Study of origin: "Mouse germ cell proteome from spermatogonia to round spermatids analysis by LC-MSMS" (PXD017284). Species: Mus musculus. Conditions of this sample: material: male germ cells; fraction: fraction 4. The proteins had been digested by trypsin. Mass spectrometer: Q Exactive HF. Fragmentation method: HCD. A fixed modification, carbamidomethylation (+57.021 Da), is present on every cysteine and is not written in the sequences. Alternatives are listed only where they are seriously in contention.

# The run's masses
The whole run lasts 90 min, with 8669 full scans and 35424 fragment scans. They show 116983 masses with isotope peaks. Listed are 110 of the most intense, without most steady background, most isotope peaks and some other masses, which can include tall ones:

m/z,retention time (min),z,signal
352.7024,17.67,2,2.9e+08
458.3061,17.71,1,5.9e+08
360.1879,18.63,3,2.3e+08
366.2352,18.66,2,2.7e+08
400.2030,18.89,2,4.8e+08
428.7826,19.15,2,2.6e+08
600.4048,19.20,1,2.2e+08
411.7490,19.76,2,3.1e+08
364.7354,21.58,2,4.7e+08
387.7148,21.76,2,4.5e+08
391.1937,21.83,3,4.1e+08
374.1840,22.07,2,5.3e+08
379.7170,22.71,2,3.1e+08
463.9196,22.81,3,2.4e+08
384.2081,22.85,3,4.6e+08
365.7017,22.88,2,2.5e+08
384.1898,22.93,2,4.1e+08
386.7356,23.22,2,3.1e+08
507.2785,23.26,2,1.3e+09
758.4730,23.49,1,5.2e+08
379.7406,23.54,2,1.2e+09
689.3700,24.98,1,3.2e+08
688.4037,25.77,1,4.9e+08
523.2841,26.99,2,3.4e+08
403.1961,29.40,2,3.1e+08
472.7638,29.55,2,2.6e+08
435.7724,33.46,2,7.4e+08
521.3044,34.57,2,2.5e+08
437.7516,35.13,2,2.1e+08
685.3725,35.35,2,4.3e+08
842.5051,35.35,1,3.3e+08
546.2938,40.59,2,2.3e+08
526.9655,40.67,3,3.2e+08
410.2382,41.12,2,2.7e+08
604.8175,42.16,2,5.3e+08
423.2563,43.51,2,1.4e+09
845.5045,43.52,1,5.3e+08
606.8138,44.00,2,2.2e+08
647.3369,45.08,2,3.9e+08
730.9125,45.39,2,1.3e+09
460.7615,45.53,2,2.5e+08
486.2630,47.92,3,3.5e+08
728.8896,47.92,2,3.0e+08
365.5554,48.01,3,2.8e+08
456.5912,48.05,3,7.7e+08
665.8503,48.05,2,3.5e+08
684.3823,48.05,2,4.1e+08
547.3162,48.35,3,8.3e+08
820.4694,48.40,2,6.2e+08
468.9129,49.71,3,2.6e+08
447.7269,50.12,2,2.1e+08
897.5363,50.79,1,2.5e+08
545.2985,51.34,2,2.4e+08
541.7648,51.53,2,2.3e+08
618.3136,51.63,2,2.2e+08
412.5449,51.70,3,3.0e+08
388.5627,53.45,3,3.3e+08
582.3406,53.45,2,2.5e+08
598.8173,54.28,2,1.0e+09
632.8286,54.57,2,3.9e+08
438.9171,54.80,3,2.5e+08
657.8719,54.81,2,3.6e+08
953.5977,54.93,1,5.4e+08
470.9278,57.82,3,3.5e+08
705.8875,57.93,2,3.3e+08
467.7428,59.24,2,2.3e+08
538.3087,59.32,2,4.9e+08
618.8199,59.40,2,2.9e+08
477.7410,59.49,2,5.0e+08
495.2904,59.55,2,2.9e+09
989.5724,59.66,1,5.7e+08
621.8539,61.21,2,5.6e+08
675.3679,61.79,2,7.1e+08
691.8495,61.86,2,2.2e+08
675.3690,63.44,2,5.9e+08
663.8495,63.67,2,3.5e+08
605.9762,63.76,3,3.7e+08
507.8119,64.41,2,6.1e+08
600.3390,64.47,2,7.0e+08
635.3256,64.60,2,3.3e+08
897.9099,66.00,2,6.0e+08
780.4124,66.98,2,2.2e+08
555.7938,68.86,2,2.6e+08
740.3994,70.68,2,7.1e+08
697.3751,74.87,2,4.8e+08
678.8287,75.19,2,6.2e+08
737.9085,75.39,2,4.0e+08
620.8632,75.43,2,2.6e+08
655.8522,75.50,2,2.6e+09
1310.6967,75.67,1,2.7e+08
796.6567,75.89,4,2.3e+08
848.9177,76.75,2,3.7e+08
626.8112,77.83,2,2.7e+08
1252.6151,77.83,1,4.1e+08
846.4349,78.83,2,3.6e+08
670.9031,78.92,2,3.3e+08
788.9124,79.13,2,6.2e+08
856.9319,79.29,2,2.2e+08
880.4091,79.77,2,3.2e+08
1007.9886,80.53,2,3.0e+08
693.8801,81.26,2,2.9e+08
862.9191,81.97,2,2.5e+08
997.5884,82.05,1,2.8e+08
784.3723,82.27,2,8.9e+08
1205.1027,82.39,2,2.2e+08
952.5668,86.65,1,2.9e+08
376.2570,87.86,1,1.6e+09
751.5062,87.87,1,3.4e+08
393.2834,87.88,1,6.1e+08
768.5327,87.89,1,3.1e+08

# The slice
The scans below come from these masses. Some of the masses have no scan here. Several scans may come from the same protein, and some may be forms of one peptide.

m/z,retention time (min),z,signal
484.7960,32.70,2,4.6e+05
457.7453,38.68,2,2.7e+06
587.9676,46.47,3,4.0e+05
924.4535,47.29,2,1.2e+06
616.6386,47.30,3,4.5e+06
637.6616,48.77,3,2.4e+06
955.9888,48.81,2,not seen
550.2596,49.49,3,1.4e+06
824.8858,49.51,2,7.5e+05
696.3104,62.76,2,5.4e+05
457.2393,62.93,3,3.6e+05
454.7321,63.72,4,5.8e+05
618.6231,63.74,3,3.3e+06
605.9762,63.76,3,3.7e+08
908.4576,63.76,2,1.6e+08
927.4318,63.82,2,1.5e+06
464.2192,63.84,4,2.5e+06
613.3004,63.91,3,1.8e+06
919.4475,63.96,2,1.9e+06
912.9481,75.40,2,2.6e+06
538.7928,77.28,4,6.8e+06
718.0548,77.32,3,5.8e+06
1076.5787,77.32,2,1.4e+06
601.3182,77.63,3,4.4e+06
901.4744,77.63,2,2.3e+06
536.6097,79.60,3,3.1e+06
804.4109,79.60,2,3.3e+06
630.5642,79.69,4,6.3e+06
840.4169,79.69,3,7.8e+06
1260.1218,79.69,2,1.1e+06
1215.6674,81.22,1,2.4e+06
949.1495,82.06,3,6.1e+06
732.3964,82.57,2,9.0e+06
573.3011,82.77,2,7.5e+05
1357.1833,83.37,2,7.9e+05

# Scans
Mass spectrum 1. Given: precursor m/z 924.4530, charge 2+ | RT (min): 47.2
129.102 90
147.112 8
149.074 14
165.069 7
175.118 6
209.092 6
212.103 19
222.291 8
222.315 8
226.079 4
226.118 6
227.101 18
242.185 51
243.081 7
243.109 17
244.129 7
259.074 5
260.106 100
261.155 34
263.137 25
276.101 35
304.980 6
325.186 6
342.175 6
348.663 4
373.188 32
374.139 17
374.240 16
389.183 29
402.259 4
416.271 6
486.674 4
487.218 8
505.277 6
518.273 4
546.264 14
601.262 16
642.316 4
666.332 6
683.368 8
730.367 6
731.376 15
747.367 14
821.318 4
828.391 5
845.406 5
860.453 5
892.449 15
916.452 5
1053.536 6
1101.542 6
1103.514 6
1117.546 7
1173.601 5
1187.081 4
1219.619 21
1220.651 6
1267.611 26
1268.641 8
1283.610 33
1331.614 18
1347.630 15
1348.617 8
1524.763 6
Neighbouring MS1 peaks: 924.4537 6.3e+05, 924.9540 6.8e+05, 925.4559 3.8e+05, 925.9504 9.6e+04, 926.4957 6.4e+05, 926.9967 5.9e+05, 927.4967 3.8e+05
Best match: M[Oxidation]QLKPM[Oxidation]EINPEMLNK - 99%
From: Ubiquitin carboxyl-terminal hydrolase isozyme L1 (Uchl1, Q9R0P9)
Assignments: 147.112 [y1 +K] | 261.155 [y2 +N] | 374.240 [y3 +L] | 505.277 [y4 +M] | 731.376 [y6 +PE] | 845.406 [y7 +N] | 1331.614 [y11] | 730.367 [y12(2+) +K] | 276.101 [b2 +M[Oxidation]Q] | 389.183 [b3 +L] | 1117.546 [b9] | 129.102 [y1-H2O] | 244.129 [y2-NH3] | 828.391 [y7-NH3] | 212.103 [b2-CH4SO] | 259.074 [b2-NH3] | 325.186 [b3-CH4SO] | 1053.536 [b9-CH4SO] | 892.449 [precursor-CH4SO(2+)] | 373.188 [KPM[Oxidation] internal] | 374.139 [PM[Oxidation]E internal] | 487.218 [PM[Oxidation]EI internal] | 601.262 [PM[Oxidation]EIN internal]

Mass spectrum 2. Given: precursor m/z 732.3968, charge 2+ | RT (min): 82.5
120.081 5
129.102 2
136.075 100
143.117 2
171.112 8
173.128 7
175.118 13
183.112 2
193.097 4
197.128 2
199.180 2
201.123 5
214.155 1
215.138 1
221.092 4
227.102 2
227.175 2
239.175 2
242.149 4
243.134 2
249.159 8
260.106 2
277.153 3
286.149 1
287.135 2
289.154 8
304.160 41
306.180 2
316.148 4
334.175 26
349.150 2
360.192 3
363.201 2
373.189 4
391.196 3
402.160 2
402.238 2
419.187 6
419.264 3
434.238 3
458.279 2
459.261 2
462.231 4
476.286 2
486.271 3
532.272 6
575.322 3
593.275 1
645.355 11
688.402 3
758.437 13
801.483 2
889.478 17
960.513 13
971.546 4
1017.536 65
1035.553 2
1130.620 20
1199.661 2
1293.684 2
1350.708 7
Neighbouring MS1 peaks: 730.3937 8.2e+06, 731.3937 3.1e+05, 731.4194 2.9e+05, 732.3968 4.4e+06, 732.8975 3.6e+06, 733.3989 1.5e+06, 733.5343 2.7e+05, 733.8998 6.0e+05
Best match: IGYLGAMLLLDER - 99%
From: AP-1 complex subunit gamma-1 (Ap1g1, P22892)
Assignments: 175.118 [y1 +R] | 304.160 [y2 +E] | 419.187 [y3 +D] | 532.272 [y4 +L] | 645.355 [y5 +L] | 758.437 [y6 +L] | 889.478 [y7 +M] | 960.513 [y8 +A] | 1017.536 [y9 +G] | 1130.620 [y10 +L] | 1293.684 [y11 +Y] | 1350.708 [y12 +G] | 171.112 [b2 +IG] | 334.175 [b3 +Y] | 575.322 [b6 +LGA] | 286.149 [y2-H2O] | 287.135 [y2-NH3] | 402.160 [y3-NH3] | 486.271 [b5-H2O] | 143.117 [a2] | 306.180 [a3] | 193.097 [GY-CO internal] | 199.180 [LL-CO internal] | 221.092 [GY internal] | 227.175 [LL internal] | 242.149 [LGA internal] | 249.159 [YL-CO internal] | 260.106 [GAM internal] | 277.153 [YL internal] | 373.189 [LGAM internal] | 391.196 [GYLG internal] | 136.075 [imm Y]

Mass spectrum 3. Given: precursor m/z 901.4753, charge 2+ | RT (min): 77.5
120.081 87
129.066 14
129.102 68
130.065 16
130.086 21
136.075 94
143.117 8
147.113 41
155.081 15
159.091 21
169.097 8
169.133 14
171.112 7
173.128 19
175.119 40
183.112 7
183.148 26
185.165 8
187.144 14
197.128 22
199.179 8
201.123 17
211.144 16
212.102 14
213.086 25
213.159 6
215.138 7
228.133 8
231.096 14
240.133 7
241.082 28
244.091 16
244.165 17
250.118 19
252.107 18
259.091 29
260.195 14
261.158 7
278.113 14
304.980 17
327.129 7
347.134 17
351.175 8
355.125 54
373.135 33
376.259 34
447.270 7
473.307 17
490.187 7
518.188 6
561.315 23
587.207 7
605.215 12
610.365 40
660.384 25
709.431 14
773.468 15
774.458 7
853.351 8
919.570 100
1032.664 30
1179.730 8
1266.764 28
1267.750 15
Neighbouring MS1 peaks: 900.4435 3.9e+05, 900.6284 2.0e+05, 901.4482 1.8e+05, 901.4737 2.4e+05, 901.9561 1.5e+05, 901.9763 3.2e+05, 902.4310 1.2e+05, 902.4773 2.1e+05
Best match: EENYSFLPLVHNVIK - 99%
From: Mediator of RNA polymerase II transcription subunit 9 (Med9, Q8VCS6)
Assignments: 147.113 [y1 +K] | 260.195 [y2 +I] | 473.307 [y4 +NV] | 610.365 [y5 +H] | 709.431 [y6 +V] | 919.570 [y8 +PL] | 1032.664 [y9 +L] | 1179.730 [y10 +F] | 1266.764 [y11 +S] | 259.091 [b2 +EE] | 373.135 [b3 +N] | 129.102 [y1-H2O] | 130.086 [y1-NH3] | 241.082 [b2-H2O] | 355.125 [b3-H2O] | 518.188 [b4-H2O] | 605.215 [b5-H2O] | 231.096 [a2] | 183.148 [LP-CO internal] | 185.165 [LV-CO internal] | 211.144 [LP internal] | 213.159 [LV internal] | 244.091 [EN internal] | 250.118 [NY-CO internal] | 252.107 [HN internal] | 261.158 [FL internal] | 278.113 [NY internal] | 351.175 [VHN internal] | 447.270 [PLVH internal] | 561.315 [PLVHN internal] | 660.384 [PLVHNV internal] | 120.081 [imm F] | 136.075 [imm Y]

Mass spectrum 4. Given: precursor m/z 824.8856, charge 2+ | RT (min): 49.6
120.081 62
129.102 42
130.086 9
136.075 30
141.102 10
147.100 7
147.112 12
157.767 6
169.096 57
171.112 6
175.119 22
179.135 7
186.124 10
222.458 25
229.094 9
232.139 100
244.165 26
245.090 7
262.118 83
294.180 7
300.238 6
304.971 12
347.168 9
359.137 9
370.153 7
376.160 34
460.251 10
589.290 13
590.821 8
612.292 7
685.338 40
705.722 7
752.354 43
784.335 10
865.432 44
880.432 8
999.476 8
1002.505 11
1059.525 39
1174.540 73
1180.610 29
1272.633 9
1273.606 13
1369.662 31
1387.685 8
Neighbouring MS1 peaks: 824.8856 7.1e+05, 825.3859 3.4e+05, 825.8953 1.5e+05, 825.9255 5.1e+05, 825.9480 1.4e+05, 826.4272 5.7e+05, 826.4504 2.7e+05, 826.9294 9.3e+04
Best match: FNNVDGHLYELDGR - 99%
From: Ubiquitin carboxyl-terminal hydrolase isozyme L1 (Uchl1, Q9R0P9)
Assignments: 175.119 [y1 +R] | 232.139 [y2 +G] | 347.168 [y3 +D] | 460.251 [y4 +L] | 589.290 [y5 +E] | 752.354 [y6 +Y] | 865.432 [y7 +L] | 1002.505 [y8 +H] | 1059.525 [y9 +G] | 1174.540 [y10 +D] | 1273.606 [y11 +V] | 1387.685 [y12 +N] | 262.118 [b2 +FN] | 376.160 [b3 +N] | 784.335 [b7] | 1369.662 [y12-H2O] | 685.338 [y12-H2O(2+)] | 245.090 [b2-NH3] | 359.137 [b3-NH3] | 229.094 [NN internal] | 120.081 [imm F] | 136.075 [imm Y]

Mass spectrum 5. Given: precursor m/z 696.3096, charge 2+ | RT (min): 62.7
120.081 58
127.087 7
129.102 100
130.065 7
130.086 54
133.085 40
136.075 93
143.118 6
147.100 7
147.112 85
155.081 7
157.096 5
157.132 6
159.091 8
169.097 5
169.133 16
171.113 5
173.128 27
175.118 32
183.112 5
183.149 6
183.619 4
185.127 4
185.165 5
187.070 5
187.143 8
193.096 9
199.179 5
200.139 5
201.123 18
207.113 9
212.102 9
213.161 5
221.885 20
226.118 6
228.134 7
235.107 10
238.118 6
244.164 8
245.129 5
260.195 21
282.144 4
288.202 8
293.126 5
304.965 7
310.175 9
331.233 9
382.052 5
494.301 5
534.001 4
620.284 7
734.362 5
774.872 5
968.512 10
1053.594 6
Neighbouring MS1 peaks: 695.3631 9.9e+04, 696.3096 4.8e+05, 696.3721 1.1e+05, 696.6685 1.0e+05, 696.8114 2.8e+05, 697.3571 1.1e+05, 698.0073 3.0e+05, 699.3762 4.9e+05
Best match: none found

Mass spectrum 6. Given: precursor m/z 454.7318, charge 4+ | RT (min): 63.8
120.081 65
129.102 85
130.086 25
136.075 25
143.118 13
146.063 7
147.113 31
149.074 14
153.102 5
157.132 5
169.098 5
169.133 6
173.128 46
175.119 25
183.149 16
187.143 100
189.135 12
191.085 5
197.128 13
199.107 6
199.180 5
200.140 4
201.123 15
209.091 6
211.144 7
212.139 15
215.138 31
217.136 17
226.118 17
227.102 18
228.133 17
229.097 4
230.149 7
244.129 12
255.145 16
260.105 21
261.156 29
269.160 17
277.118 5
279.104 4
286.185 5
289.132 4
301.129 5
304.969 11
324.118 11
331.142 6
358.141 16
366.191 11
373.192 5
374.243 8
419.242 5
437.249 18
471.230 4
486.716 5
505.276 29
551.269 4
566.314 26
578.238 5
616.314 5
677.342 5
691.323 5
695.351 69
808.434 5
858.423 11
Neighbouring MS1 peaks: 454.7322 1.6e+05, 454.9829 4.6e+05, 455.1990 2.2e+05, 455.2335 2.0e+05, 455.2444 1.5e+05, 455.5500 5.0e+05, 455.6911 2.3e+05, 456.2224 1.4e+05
Relative to scan 1, the neutral mass is about 31.99 Da lighter. Shared peaks include scan 1's y1, y2, y3 and y4.
Best match: MQLKPMEINPEMLNK - 99%
From: Ubiquitin carboxyl-terminal hydrolase isozyme L1 (Uchl1, Q9R0P9)
Assignments: 147.113 [y1 +K] | 261.156 [y2 +N] | 374.243 [y3 +L] | 505.276 [y4 +M] | 366.191 [y6(2+) +PE] | 260.105 [b2 +MQ] | 373.192 [b3 +L] | 858.423 [b7] | 129.102 [y1-H2O] | 130.086 [y1-NH3] | 244.129 [y2-NH3] | 616.314 [y5-H2O]

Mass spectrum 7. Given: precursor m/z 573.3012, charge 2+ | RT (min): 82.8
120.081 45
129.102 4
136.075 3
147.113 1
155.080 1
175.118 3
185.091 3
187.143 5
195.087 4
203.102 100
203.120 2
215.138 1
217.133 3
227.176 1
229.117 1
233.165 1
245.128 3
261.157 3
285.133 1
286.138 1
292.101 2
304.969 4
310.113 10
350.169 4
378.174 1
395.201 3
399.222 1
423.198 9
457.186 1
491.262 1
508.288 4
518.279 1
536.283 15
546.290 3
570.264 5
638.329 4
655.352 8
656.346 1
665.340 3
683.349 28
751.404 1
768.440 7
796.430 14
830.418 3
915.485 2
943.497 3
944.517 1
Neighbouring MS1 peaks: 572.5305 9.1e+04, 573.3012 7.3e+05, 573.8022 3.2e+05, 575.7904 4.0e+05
Best match: HGDLLFLFPS - 99%
From: Nuclear protein localization protein 4 homolog (Nploc4, P60670)
Assignments: 203.102 [y2 +PS] | 350.169 [y3 +F] | 195.087 [b2 +HG] | 310.113 [b3 +D] | 423.198 [b4 +L] | 536.283 [b5 +L] | 683.349 [b6 +F] | 796.430 [b7 +L] | 943.497 [b8 +F] | 185.091 [y2-H2O] | 292.101 [b3-H2O] | 665.340 [b6-H2O] | 395.201 [a4] | 508.288 [a5] | 655.352 [a6] | 768.440 [a7] | 217.133 [FP-CO internal] | 227.176 [LL internal] | 229.117 [DL internal] | 233.165 [LF-CO internal] | 245.128 [FP internal] | 261.157 [LF internal] | 286.138 [GDL internal] | 399.222 [GDLL internal] | 120.081 [imm F]

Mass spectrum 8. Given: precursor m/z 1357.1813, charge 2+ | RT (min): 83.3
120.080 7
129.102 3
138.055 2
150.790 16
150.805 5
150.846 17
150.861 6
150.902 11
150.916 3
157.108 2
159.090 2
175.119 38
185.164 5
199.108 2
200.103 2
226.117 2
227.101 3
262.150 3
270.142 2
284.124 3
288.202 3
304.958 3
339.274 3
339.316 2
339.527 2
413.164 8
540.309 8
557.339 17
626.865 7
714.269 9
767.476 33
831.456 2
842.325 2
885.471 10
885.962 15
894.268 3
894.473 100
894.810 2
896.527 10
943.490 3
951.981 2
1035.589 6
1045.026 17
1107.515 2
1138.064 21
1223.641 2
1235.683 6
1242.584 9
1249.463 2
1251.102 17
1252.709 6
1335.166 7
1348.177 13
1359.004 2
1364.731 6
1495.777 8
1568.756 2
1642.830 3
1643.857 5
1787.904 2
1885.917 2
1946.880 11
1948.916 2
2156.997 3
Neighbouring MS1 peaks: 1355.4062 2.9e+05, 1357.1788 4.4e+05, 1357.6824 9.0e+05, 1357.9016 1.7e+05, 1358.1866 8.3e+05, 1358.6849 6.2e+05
Best match: IVPEGEWDQFMESLREPLPATLR - 99%
From: RNA cytosine C(5)-methyltransferase NSUN2 (Nsun2, Q1HFZ0)
Assignments: 175.119 [y1 +R] | 288.202 [y2 +L] | 557.339 [y5 +PAT] | 767.476 [y7 +PL] | 896.527 [y8 +E] | 626.865 [y11(2+) +SLR] | 894.473 [y15(2+)] | 951.981 [y16(2+) +D] | 1045.026 [y17(2+) +W] | 1138.064 [y19(2+) +GE] | 1251.102 [y21(2+) +PE] | 1946.880 [b16] | 2156.997 [b18 +PL] | 157.108 [y1-H2O] | 540.309 [y5-NH3] | 1035.589 [y9-NH3] | 1364.731 [y12-NH3] | 1495.777 [y13-NH3] | 1642.830 [y14-NH3] | 885.471 [y15-H2O(2+)] | 885.962 [y15-NH3(2+)] | 1885.917 [y16-NH3] | 1242.584 [y21-NH3(2+)] | 185.164 [a2] | 1348.177 [precursor-H2O(2+)] | 199.108 [PE-CO internal] | 227.101 [PE internal] | 270.142 [PAT internal] | 284.124 [PEG internal] | 413.164 [PEGE internal] | 714.269 [PEGEWD internal] | 120.080 [imm F] | 159.090 [imm W]

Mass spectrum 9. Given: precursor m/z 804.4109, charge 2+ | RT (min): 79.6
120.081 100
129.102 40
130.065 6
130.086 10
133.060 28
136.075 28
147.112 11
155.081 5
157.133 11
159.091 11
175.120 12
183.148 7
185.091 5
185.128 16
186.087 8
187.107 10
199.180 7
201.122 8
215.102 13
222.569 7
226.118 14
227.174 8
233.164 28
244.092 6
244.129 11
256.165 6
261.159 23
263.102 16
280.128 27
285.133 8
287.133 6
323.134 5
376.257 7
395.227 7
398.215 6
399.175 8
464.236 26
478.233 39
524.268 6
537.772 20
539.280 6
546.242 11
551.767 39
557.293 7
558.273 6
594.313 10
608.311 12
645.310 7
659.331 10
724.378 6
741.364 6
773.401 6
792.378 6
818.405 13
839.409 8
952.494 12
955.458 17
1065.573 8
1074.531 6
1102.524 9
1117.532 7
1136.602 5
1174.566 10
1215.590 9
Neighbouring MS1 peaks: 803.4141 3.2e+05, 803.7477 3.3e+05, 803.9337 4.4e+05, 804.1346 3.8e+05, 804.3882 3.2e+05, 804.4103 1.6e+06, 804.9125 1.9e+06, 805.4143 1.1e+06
Best match: VDDKVNFHFILFN - 99%
From: Ubiquitin carboxyl-terminal hydrolase isozyme L1 (Uchl1, Q9R0P9)
Assignments: 133.060 [y1 +N] | 280.128 [y2 +F] | 215.102 [b2 +VD] | 557.293 [b5 +DKV] | 818.405 [b7 +NF] | 955.458 [b8 +H] | 478.233 [b8(2+)] | 1102.524 [b9 +F] | 551.767 [b9(2+)] | 608.311 [b10(2+) +I] | 263.102 [y2-NH3] | 773.401 [y6-NH3] | 539.280 [b5-H2O] | 187.107 [a2] | 1074.531 [a9] | 199.180 [IL-CO internal] | 227.174 [IL internal] | 233.164 [FI-CO internal] | 244.129 [DK internal] | 261.159 [FI internal] | 285.133 [FH internal] | 398.215 [HFI internal] | 399.175 [NFH internal] | 546.242 [NFHF internal] | 120.081 [imm F]

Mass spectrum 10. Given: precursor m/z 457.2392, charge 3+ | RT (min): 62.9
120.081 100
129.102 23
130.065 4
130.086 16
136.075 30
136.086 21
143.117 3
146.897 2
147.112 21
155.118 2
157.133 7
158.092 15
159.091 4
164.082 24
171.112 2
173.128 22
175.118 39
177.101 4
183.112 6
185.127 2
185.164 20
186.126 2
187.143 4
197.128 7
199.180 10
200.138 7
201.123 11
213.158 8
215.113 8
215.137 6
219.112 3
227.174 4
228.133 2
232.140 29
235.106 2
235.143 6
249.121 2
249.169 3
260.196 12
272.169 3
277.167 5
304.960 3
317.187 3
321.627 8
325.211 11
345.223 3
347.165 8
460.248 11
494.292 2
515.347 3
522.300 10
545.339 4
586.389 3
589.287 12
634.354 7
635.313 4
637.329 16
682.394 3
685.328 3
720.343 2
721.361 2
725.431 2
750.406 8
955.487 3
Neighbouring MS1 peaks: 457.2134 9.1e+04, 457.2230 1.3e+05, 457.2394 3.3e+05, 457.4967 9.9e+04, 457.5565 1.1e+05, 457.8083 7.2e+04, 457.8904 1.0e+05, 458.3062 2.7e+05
Best match: KGTISFFEIDGR - 99%
From: Histone acetyltransferase KAT5 (Kat5, Q8CHK4)
Assignments: 175.118 [y1 +R] | 232.140 [y2 +G] | 347.165 [y3 +D] | 460.248 [y4 +I] | 589.287 [y5 +E] | 186.126 [b2 +KG] | 634.354 [b6] | 158.092 [y1-NH3] | 215.113 [y2-NH3] | 235.143 [b5-H2O(2+)] | 120.081 [imm F]

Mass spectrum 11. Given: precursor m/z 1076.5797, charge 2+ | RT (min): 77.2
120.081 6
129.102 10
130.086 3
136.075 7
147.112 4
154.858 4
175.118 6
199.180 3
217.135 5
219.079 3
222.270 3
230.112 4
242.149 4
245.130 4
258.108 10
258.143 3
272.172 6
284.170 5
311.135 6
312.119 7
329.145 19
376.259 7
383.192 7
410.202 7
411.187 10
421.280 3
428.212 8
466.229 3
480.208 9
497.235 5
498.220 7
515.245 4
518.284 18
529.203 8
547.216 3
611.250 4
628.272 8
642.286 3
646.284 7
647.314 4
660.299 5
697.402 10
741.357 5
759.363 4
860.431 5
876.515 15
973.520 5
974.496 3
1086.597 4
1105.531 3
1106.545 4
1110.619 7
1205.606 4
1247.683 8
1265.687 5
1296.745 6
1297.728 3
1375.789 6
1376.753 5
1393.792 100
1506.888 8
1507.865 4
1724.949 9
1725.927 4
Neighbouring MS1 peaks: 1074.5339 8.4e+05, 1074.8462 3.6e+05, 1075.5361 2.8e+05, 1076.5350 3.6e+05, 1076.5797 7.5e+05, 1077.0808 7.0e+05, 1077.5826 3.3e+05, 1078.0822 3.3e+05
Best match: QEAVSMIPPLLLNVEPHHK - 99%
From: RNA cytosine C(5)-methyltransferase NSUN2 (Nsun2, Q1HFZ0)
Assignments: 147.112 [y1 +K] | 284.170 [y2 +H] | 518.284 [y4 +PH] | 647.314 [y5 +E] | 860.431 [y7 +NV] | 973.520 [y8 +L] | 1086.597 [y9 +L] | 1296.745 [y11 +PL] | 1393.792 [y12 +P] | 697.402 [y12(2+)] | 1506.888 [y13 +I] | 1724.949 [y15 +SM] | 258.108 [b2 +QE] | 329.145 [b3 +A] | 428.212 [b4 +V] | 515.245 [b5 +S] | 646.284 [b6 +M] | 759.363 [b7 +I] | 129.102 [y1-H2O] | 130.086 [y1-NH3] | 1375.789 [y12-H2O] | 1376.753 [y12-NH3] | 311.135 [b3-H2O] | 312.119 [b3-NH3] | 410.202 [b4-H2O] | 411.187 [b4-NH3] | 497.235 [b5-H2O] | 498.220 [b5-NH3] | 628.272 [b6-H2O] | 741.357 [b7-H2O] | 230.112 [a2] | 217.135 [MI-CO internal] | 219.079 [SM internal] | 245.130 [MI internal] | 258.143 [AVS internal] | 421.280 [IPPL internal]

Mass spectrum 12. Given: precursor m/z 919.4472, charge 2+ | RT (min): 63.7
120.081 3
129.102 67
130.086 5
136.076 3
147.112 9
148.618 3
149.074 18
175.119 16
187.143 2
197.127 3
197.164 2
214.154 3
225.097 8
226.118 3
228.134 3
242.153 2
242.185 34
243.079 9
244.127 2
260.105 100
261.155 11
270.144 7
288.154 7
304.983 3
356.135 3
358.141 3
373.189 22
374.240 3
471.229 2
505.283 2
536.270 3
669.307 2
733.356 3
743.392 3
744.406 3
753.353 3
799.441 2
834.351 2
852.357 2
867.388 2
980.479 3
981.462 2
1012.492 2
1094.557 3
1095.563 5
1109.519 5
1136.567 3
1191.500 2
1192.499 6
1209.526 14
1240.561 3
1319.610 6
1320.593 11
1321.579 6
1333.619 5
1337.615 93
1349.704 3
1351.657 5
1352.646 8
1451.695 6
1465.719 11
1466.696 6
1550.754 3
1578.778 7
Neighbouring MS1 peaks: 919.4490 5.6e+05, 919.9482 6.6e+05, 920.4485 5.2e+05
Against scan 6, the neutral mass is about 21.98 Da heavier. Recurring here: that scan's b2, b3, y1, y2, y3 and y4.
Best match: MQLKPMEINPEMLNK plus a sodium ion in place of a proton (+21.982 Da), site not determined - 90%
From: Ubiquitin carboxyl-terminal hydrolase isozyme L1 (Uchl1, Q9R0P9)
Assignments: 147.112 [y1 +K] | 261.155 [y2 +N] | 374.240 [y3 +L] | 505.283 [y4 +M] | 753.353 [y6 +PE[Cation:Na]] | 867.388 [y7 +N] | 980.479 [y8 +I] | 1109.519 [y9 +E] | 1240.561 [y10 +M] | 1337.615 [y11 +P] | 669.307 [y11(2+)] | 1465.719 [y12 +K] | 733.356 [y12(2+)] | 1578.778 [y13 +L] | 260.105 [b2 +MQ] | 373.189 [b3 +L] | 1333.619 [b11] | 129.102 [y1-H2O] | 130.086 [y1-NH3] | 244.127 [y2-NH3] | 1319.610 [y11-H2O] | 1320.593 [y11-NH3] | 243.079 [b2-NH3] | 228.134 [IN internal] | 242.185 [LK internal] | 358.141 [PME internal]

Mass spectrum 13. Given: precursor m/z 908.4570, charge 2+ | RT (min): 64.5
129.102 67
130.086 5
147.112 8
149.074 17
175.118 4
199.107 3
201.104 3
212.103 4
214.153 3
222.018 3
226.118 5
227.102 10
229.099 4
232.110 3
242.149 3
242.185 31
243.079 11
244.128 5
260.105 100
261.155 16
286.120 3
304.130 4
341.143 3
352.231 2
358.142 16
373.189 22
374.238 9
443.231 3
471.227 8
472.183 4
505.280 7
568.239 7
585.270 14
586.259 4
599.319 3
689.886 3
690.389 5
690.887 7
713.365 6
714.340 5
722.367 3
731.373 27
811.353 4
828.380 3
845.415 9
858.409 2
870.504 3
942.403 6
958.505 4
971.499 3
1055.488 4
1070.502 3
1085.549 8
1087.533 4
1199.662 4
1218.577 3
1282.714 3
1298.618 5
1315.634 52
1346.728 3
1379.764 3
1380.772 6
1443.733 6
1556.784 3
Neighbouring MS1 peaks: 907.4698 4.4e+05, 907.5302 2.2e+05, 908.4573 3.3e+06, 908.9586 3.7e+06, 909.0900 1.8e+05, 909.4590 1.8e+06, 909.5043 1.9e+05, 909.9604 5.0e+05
The same neutral mass as scan 6, at another charge. Recurring here: that scan's b2, b3, y1, y2, y3 and y4.
Best match: MQLKPMEINPEMLNK - 99%
From: Ubiquitin carboxyl-terminal hydrolase isozyme L1 (Uchl1, Q9R0P9)
Assignments: 147.112 [y1 +K] | 261.155 [y2 +N] | 374.238 [y3 +L] | 505.280 [y4 +M] | 731.373 [y6 +PE] | 845.415 [y7 +N] | 958.505 [y8 +I] | 1087.533 [y9 +E] | 1218.577 [y10 +M] | 1315.634 [y11 +P] | 1443.733 [y12 +K] | 722.367 [y12(2+)] | 260.105 [b2 +MQ] | 373.189 [b3 +L] | 971.499 [b8] | 1085.549 [b9 +N] | 129.102 [y1-H2O] | 130.086 [y1-NH3] | 244.128 [y2-NH3] | 713.365 [y6-H2O] | 714.340 [y6-NH3] | 1298.618 [y11-NH3] | 243.079 [b2-NH3] | 232.110 [a2] | 199.107 [PE-CO internal] | 201.104 [PM-CO internal] | 212.103 [NP internal] | 214.153 [QL-CO internal] | 227.102 [PE internal] | 229.099 [PM internal] | 242.149 [QL internal] | 242.185 [LK internal] | 341.143 [NPE internal] | 358.142 [PME internal] | 471.227 [PMEI internal] | 472.183 [NPEM internal] | 585.270 [PMEIN internal]

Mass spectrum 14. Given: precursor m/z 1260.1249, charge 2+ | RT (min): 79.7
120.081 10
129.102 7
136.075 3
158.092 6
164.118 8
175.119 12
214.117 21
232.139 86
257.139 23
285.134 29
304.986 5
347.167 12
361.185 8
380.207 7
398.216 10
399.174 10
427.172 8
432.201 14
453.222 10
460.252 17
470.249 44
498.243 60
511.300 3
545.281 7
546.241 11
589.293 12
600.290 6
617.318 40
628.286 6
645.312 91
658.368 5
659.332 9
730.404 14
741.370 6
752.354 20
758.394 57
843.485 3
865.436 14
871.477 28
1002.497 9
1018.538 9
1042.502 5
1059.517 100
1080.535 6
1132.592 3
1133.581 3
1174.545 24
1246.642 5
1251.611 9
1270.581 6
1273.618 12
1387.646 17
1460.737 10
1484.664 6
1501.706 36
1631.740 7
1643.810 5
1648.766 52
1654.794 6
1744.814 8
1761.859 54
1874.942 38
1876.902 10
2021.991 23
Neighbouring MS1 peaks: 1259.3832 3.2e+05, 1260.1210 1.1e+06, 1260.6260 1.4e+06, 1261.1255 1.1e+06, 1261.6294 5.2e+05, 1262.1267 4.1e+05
Against scan 4, the neutral mass is about 870.48 Da heavier. Shared peaks include that scan's y4, y5, y6, y7, y8, y9, y10 and y11. Moved by the same mass: that scan's b2 to 1132.592 (b9 here), b3 to 1246.642 (b10 here), b7 to 1654.794 (b14 here).
Best match: VNFHFILFNNVDGHLYELDGR - 99%
From: Ubiquitin carboxyl-terminal hydrolase isozyme L1 (Uchl1, Q9R0P9)
Assignments: 175.119 [y1 +R] | 232.139 [y2 +G] | 347.167 [y3 +D] | 460.252 [y4 +L] | 589.293 [y5 +E] | 752.354 [y6 +Y] | 865.436 [y7 +L] | 1002.497 [y8 +H] | 1059.517 [y9 +G] | 1174.545 [y10 +D] | 1273.618 [y11 +V] | 1387.646 [y12 +N] | 1501.706 [y13 +N] | 1648.766 [y14 +F] | 1761.859 [y15 +L] | 1874.942 [y16 +I] | 2021.991 [y17 +F] | 214.117 [b2 +VN] | 361.185 [b3 +F] | 498.243 [b4 +H] | 645.312 [b5 +F] | 758.394 [b6 +I] | 871.477 [b7 +L] | 1018.538 [b8 +F] | 1132.592 [b9 +N] | 1246.642 [b10 +N] | 1460.737 [b12 +VD] | 1654.794 [b14 +GH] | 158.092 [y1-NH3] | 1042.502 [y9-NH3] | 1484.664 [y13-NH3] | 1631.740 [y14-NH3] | 1744.814 [y15-NH3] | 628.286 [b5-NH3] | 741.370 [b6-NH3] | 470.249 [a4] | 617.318 [a5] | 730.404 [a6] | 843.485 [a7] | 1251.611 [precursor-NH3(2+)] | 257.139 [FH-CO internal] | 285.134 [FH internal] | 398.216 [HFI internal] | 399.174 [NFH internal] | 432.201 [FHF internal] | 511.300 [HFIL internal] | 545.281 [FHFI internal] | 546.241 [NFHF internal] | 120.081 [imm F] | 136.075 [imm Y]

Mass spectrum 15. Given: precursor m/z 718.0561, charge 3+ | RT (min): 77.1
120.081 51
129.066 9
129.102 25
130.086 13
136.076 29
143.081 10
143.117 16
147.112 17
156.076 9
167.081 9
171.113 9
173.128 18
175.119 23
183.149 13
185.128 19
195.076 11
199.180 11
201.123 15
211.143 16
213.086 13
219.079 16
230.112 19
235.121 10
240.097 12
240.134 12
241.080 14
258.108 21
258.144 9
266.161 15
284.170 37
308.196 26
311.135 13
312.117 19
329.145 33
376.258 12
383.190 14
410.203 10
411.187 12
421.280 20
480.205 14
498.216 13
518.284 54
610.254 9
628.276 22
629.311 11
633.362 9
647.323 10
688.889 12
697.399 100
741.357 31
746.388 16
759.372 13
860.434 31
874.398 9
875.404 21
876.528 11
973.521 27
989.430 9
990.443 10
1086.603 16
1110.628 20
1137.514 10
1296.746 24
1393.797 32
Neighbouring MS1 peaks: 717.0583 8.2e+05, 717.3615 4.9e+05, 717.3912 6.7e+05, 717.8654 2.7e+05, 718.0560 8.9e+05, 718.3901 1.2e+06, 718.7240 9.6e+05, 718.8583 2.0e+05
Same neutral mass as scan 11, at another charge and at about the same time. Recurring here: that scan's y4, y5, y7, y8, y9, y11, y12 and y12(2+).
Best match: QEAVSMIPPLLLNVEPHHK - 99%
From: RNA cytosine C(5)-methyltransferase NSUN2 (Nsun2, Q1HFZ0)
Assignments: 147.112 [y1 +K] | 284.170 [y2 +H] | 518.284 [y4 +PH] | 647.323 [y5 +E] | 746.388 [y6 +V] | 860.434 [y7 +N] | 973.521 [y8 +L] | 1086.603 [y9 +L] | 1296.746 [y11 +PL] | 1393.797 [y12 +P] | 697.399 [y12(2+)] | 258.108 [b2 +QE] | 329.145 [b3 +A] | 759.372 [b7] | 129.102 [y1-H2O] | 130.086 [y1-NH3] | 266.161 [y2-H2O] | 629.311 [y5-H2O] | 688.889 [y12-NH3(2+)] | 240.097 [b2-H2O] | 241.080 [b2-NH3] | 311.135 [b3-H2O] | 312.117 [b3-NH3] | 410.203 [b4-H2O] | 411.187 [b4-NH3] | 498.216 [b5-NH3] | 628.276 [b6-H2O] | 741.357 [b7-H2O] | 230.112 [a2] | 143.117 [AV-CO internal] | 171.113 [AV internal] | 183.149 [IP-CO internal] | 211.143 [IP internal] | 219.079 [SM internal] | 235.121 [PH internal] | 240.134 [AVS-H2O internal] | 258.144 [AVS internal] | 308.196 [IPP internal] | 421.280 [IPPL internal]

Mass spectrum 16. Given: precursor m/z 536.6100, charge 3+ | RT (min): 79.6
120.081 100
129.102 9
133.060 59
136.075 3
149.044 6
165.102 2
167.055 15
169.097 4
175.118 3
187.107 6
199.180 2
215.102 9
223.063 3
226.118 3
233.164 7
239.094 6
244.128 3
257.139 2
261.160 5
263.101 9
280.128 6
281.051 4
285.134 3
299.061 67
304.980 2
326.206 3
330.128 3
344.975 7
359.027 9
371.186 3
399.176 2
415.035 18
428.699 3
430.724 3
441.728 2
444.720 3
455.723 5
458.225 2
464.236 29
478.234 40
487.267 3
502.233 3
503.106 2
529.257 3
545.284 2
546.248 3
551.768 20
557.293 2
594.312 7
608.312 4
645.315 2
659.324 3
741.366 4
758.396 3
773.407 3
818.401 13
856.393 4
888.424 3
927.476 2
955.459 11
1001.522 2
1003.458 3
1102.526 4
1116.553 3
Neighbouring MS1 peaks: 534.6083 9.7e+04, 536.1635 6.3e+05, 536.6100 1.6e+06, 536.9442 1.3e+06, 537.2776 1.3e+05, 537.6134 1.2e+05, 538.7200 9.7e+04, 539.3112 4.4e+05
The same neutral mass as scan 9, at another charge and at about the same time. Shared peaks include that scan's b7, b8, b8(2+), b9, b9(2+), b10(2+), y1 and y2.
Best match: VDDKVNFHFILFN - 99%
From: Ubiquitin carboxyl-terminal hydrolase isozyme L1 (Uchl1, Q9R0P9)
Assignments: 133.060 [y1 +N] | 280.128 [y2 +F] | 215.102 [b2 +VD] | 330.128 [b3 +D] | 458.225 [b4 +K] | 557.293 [b5 +V] | 818.401 [b7 +NF] | 955.459 [b8 +H] | 478.234 [b8(2+)] | 1102.526 [b9 +F] | 551.768 [b9(2+)] | 608.312 [b10(2+) +I] | 263.101 [y2-NH3] | 187.107 [a2] | 233.164 [FI-CO internal] | 244.128 [DK internal] | 257.139 [FH-CO internal] | 261.160 [FI internal] | 285.134 [FH internal] | 399.176 [NFH internal] | 545.284 [FHFI internal] | 546.248 [NFHF internal] | 120.081 [imm F]

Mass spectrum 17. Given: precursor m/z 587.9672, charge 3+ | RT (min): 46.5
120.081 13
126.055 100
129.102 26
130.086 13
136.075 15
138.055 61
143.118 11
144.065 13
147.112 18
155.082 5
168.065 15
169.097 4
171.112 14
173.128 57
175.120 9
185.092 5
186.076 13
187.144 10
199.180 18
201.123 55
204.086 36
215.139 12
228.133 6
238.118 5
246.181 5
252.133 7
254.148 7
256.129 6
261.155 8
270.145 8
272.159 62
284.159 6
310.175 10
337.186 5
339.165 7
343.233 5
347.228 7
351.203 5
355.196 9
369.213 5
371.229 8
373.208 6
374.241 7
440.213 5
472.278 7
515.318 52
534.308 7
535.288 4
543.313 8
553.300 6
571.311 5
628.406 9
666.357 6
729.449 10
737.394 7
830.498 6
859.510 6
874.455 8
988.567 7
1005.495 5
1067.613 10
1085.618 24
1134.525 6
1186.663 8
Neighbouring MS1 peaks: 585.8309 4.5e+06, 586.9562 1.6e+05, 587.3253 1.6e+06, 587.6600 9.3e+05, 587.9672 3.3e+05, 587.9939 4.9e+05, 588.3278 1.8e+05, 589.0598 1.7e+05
Best match: LITNSVEMHAYTVQR - 85%
From: AP-1 complex subunit gamma-1 (Ap1g1, P22892)
Assignments: 175.120 [y1 +R] | 666.357 [y5] | 737.394 [y6 +A] | 874.455 [y7 +H] | 1005.495 [y8 +M] | 199.180 [a2] | 136.075 [imm Y]

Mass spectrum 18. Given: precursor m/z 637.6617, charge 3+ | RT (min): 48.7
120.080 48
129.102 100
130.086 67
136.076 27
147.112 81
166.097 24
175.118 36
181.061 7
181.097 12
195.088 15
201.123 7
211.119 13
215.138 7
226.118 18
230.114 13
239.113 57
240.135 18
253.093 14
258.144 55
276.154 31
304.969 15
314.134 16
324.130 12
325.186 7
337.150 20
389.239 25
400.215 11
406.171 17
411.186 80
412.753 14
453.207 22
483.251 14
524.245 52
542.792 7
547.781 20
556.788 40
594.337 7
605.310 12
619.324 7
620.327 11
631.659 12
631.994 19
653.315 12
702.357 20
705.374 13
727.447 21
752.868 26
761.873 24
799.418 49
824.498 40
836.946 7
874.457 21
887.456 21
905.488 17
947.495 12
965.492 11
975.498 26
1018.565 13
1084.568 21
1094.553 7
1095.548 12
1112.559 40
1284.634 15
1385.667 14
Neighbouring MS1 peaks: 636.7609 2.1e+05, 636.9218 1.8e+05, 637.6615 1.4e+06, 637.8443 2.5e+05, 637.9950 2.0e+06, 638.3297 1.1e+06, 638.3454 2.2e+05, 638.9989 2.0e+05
Best match: HTQIRPTMFPPTDLEK - 99%
From: RNA cytosine C(5)-methyltransferase NSUN2 (Nsun2, Q1HFZ0)
Assignments: 147.112 [y1 +K] | 276.154 [y2 +E] | 389.239 [y3 +L] | 605.310 [y5 +TD] | 702.357 [y6 +P] | 799.418 [y7 +P] | 400.215 [y7(2+)] | 836.946 [y14(2+)] | 887.456 [y15(2+) +T] | 239.113 [b2 +HT] | 965.492 [b8] | 483.251 [b8(2+)] | 1112.559 [b9 +F] | 556.788 [b9(2+)] | 761.873 [b13(2+)] | 129.102 [y1-H2O] | 130.086 [y1-NH3] | 258.144 [y2-H2O] | 619.324 [b5-NH3] | 947.495 [b8-H2O] | 1094.553 [b9-H2O] | 1095.548 [b9-NH3] | 547.781 [b9-H2O(2+)] | 752.868 [b13-H2O(2+)] | 211.119 [a2] | 1084.568 [a9] | 631.659 [precursor-H2O(3+)] | 631.994 [precursor-NH3(3+)] | 230.114 [TQ internal] | 314.134 [PTD internal] | 411.186 [PPTD internal] | 653.315 [PPTDLE internal] | 120.080 [imm F]

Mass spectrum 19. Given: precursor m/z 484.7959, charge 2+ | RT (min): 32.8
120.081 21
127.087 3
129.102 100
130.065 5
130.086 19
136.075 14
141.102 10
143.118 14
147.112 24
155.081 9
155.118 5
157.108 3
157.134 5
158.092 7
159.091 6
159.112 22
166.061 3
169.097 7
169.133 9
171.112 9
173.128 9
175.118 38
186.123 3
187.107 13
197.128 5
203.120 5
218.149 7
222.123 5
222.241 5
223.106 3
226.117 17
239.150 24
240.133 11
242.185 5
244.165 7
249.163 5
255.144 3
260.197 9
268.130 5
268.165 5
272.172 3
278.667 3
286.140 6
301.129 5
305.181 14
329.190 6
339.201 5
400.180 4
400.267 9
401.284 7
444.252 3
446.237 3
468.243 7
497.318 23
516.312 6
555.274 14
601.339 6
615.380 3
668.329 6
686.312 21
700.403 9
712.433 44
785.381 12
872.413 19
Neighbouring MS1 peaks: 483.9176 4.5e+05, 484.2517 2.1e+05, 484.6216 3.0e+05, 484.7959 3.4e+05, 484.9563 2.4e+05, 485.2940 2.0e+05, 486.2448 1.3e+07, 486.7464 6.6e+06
Best match: QKPVDLLR - 98%
From: 1-phosphatidylinositol 4,5-bisphosphate phosphodiesterase gamma-2 (Plcg2, Q8CIH5)
Assignments: 175.118 [y1 +R] | 401.284 [y3 +LL] | 516.312 [y4 +D] | 615.380 [y5 +V] | 712.433 [y6 +P] | 157.108 [y1-H2O] | 158.092 [y1-NH3] | 239.150 [b2-H2O] | 240.133 [b2-NH3]

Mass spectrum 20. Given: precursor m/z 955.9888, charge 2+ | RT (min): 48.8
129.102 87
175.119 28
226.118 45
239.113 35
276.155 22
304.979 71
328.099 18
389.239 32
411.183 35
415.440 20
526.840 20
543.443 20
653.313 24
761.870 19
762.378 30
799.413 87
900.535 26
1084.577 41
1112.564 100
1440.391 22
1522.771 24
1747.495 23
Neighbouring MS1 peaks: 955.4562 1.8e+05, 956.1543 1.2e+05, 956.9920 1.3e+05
Same neutral mass as scan 18, in a different charge state and at about the same time. The peaks in common include scan 18's b2, b9, b13(2+), y2, y3 and y7.
Best match: HTQIRPTMFPPTDLEK - 90%
From: RNA cytosine C(5)-methyltransferase NSUN2 (Nsun2, Q1HFZ0)
Assignments: 276.155 [y2 +EK] | 389.239 [y3 +L] | 799.413 [y7] | 239.113 [b2 +HT] | 1112.564 [b9] | 761.870 [b13(2+)] | 129.102 [y1-H2O] | 653.313 [PPTDLE internal] | 762.378 [b13(2+) iso1]

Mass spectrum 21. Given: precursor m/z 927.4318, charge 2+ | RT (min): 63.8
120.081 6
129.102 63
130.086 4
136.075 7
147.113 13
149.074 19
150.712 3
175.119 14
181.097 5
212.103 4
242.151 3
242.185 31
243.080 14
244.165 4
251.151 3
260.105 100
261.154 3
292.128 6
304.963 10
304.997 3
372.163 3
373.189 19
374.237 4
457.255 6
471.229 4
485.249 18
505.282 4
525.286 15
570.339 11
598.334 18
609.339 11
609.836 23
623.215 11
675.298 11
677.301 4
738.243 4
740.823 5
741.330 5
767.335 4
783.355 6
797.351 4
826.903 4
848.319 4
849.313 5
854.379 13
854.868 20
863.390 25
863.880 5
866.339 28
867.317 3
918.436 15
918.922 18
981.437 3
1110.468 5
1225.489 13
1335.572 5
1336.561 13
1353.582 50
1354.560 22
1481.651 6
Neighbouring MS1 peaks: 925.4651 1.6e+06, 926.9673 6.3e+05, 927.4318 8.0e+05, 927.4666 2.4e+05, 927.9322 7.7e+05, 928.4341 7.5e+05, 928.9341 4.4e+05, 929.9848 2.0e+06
Relative to scan 13, this peptide measures about 37.95 Da heavier. The peaks in common include that scan's b2, b3, y1, y2, y3 and y4. Shifted by that mass, divided by the ion's charge: scan 13's y11 to 1353.582, y12 to 1481.651, y12(2+) to 741.330.
Best match: MQLKPMEINPEMLNK, carrying a calcium ion in place of two protons (+37.947 Da) at an undetermined site - 90%
From: Ubiquitin carboxyl-terminal hydrolase isozyme L1 (Uchl1, Q9R0P9)
Assignments: 147.113 [y1 +K] | 261.154 [y2 +N] | 374.237 [y3 +L] | 505.282 [y4 +M] | 1353.582 [y11] | 677.301 [y11(2+)] | 1481.651 [y12 +K] | 741.330 [y12(2+)] | 260.105 [b2 +MQ] | 373.189 [b3 +L] | 598.334 [b5 +KP] | 675.298 [b11(2+)] | 740.823 [b12(2+) +M] | 797.351 [b13(2+) +L] | 854.379 [b14(2+) +N] | 129.102 [y1-H2O] | 130.086 [y1-NH3] | 1335.572 [y11-H2O] | 1336.561 [y11-NH3] | 243.080 [b2-NH3] | 570.339 [a5] | 918.436 [precursor-H2O(2+)] | 918.922 [precursor-NH3(2+)] | 212.103 [NP internal] | 242.151 [QL internal] | 242.185 [LK internal] | 471.229 [PEML internal] | 623.215 [PME[Cation:Ca]IN internal]

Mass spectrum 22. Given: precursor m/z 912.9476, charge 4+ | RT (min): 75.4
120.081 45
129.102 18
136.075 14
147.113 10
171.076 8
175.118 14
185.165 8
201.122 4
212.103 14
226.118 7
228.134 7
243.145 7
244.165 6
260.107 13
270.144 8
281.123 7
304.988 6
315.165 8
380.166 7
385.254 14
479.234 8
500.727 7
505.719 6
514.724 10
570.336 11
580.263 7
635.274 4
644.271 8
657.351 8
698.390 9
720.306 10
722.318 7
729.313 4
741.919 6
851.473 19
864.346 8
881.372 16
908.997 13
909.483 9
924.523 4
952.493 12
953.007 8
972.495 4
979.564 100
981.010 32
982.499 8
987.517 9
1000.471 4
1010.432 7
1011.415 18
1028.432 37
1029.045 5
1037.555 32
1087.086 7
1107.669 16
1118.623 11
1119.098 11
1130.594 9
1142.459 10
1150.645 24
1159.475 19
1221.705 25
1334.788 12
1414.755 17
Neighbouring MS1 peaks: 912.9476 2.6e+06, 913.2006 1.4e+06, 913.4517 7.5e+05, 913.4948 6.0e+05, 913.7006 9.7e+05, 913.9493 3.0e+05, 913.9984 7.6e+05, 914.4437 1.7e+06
Best match: QNHVTADDFMQTSVIGSN[Deamidated]GYFLNKPALQGQPLR as its M+1 isotope - 90%
From: Histone-lysine N-methyltransferase EHMT1 (Ehmt1, Q5DW34)
Assignments: 175.118 [y1 +R] | 385.254 [y3 +PL] | 570.336 [y5 +GQ] | 698.390 [y6 +Q] | 979.564 [y9 +PAL] | 1107.669 [y10 +K] | 1221.705 [y11 +N] | 1334.788 [y12 +L] | 851.473 [y15(2+) +GYF] | 908.997 [y16(2+) +N[Deamidated]] | 952.493 [y17(2+) +S] | 981.010 [y18(2+) +G] | 1037.555 [y19(2+) +I] | 1087.086 [y20(2+) +V] | 1130.594 [y21(2+) +S] | 380.166 [b3 +QNH] | 479.234 [b4 +V] | 881.372 [b8] | 1028.432 [b9 +F] | 514.724 [b9(2+)] | 1159.475 [b10 +M] | 644.271 [b11(2+) +Q] | 972.495 [y18-NH3(2+)] | 1029.045 [y19-NH3(2+)] | 864.346 [b8-NH3] | 1010.432 [b9-H2O] | 1011.415 [b9-NH3] | 505.719 [b9-H2O(2+)] | 1142.459 [b10-NH3] | 635.274 [b11-H2O(2+)] | 729.313 [b13-H2O(2+)] | 201.122 [VT internal] | 226.118 [QP internal] | 228.134 [LN internal] | 243.145 [NK internal] | 260.107 [MQ internal] | 120.081 [imm F] | 136.075 [imm Y]

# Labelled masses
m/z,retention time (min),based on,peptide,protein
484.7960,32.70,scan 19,QKPVDLLR,Plcg2
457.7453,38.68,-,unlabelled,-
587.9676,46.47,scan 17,LITNSVEMHAYTVQR,Ap1g1
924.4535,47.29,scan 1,M[Oxidation]QLKPM[Oxidation]EINPEMLNK,Uchl1
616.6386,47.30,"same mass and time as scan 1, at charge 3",M[Oxidation]QLKPM[Oxidation]EINPEMLNK,Uchl1
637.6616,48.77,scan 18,HTQIRPTMFPPTDLEK,Nsun2
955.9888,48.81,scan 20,HTQIRPTMFPPTDLEK,Nsun2
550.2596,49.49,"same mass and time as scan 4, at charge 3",FNNVDGHLYELDGR,Uchl1
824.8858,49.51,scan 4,FNNVDGHLYELDGR,Uchl1
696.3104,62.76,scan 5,unlabelled,-
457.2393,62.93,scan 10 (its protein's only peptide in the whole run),KGTISFFEIDGR,Kat5 (rests on one peptide)
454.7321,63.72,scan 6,MQLKPMEINPEMLNK,Uchl1
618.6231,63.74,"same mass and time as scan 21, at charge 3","MQLKPMEINPEMLNK and a calcium ion in place of two protons (+37.947 Da), position not fixed by the fragments",Uchl1
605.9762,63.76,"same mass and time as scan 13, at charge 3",MQLKPMEINPEMLNK,Uchl1
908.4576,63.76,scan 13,MQLKPMEINPEMLNK,Uchl1
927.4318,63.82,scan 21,"MQLKPMEINPEMLNK, carrying a calcium ion in place of two protons (+37.947 Da) at an undetermined site",Uchl1
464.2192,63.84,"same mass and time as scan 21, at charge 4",MQLKPMEINPEMLNK + a calcium ion in place of two protons (+37.947 Da) (site open),Uchl1
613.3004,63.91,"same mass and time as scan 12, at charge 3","MQLKPMEINPEMLNK and a sodium ion in place of a proton (+21.982 Da), position not fixed by the fragments",Uchl1
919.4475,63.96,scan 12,"MQLKPMEINPEMLNK and a sodium ion in place of a proton (+21.982 Da), position not fixed by the fragments",Uchl1
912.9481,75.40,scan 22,QNHVTADDFMQTSVIGSN[Deamidated]GYFLNKPALQGQPLR as its M+1 isotope,Ehmt1
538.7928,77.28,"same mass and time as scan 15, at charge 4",QEAVSMIPPLLLNVEPHHK,Nsun2
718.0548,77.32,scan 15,QEAVSMIPPLLLNVEPHHK,Nsun2
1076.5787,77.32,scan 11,QEAVSMIPPLLLNVEPHHK,Nsun2
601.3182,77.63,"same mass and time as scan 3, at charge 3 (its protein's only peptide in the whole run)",EENYSFLPLVHNVIK,Med9 (rests on one peptide)
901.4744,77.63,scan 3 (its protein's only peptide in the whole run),EENYSFLPLVHNVIK,Med9 (rests on one peptide)
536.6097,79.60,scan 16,VDDKVNFHFILFN,Uchl1
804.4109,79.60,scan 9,VDDKVNFHFILFN,Uchl1
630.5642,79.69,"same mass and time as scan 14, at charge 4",VNFHFILFNNVDGHLYELDGR,Uchl1
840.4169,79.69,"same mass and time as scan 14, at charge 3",VNFHFILFNNVDGHLYELDGR,Uchl1
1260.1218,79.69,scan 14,VNFHFILFNNVDGHLYELDGR,Uchl1
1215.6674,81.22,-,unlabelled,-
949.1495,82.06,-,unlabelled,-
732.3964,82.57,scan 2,IGYLGAMLLLDER,Ap1g1
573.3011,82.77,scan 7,HGDLLFLFPS,Nploc4
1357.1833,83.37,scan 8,IVPEGEWDQFMESLREPLPATLR,Nsun2

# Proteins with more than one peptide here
- Scans 1, 4, 6, 9, 12, 13, 14, 16 and 21: 4 peptides of Ubiquitin carboxyl-terminal hydrolase isozyme L1 (Uchl1, Q9R0P9). These scans cover residues 1-15 and 154-178 of its 223 residues.
- Scans 2 and 17: 2 peptides of AP-1 complex subunit gamma-1 (Ap1g1, P22892). These scans cover residues 84-96 and 444-458 of its 822 residues.
- Scans 8, 11, 15, 18 and 20: 3 peptides of RNA cytosine C(5)-methyltransferase NSUN2 (Nsun2, Q1HFZ0). These scans cover residues 57-79, 161-179 and 385-400 of its 757 residues.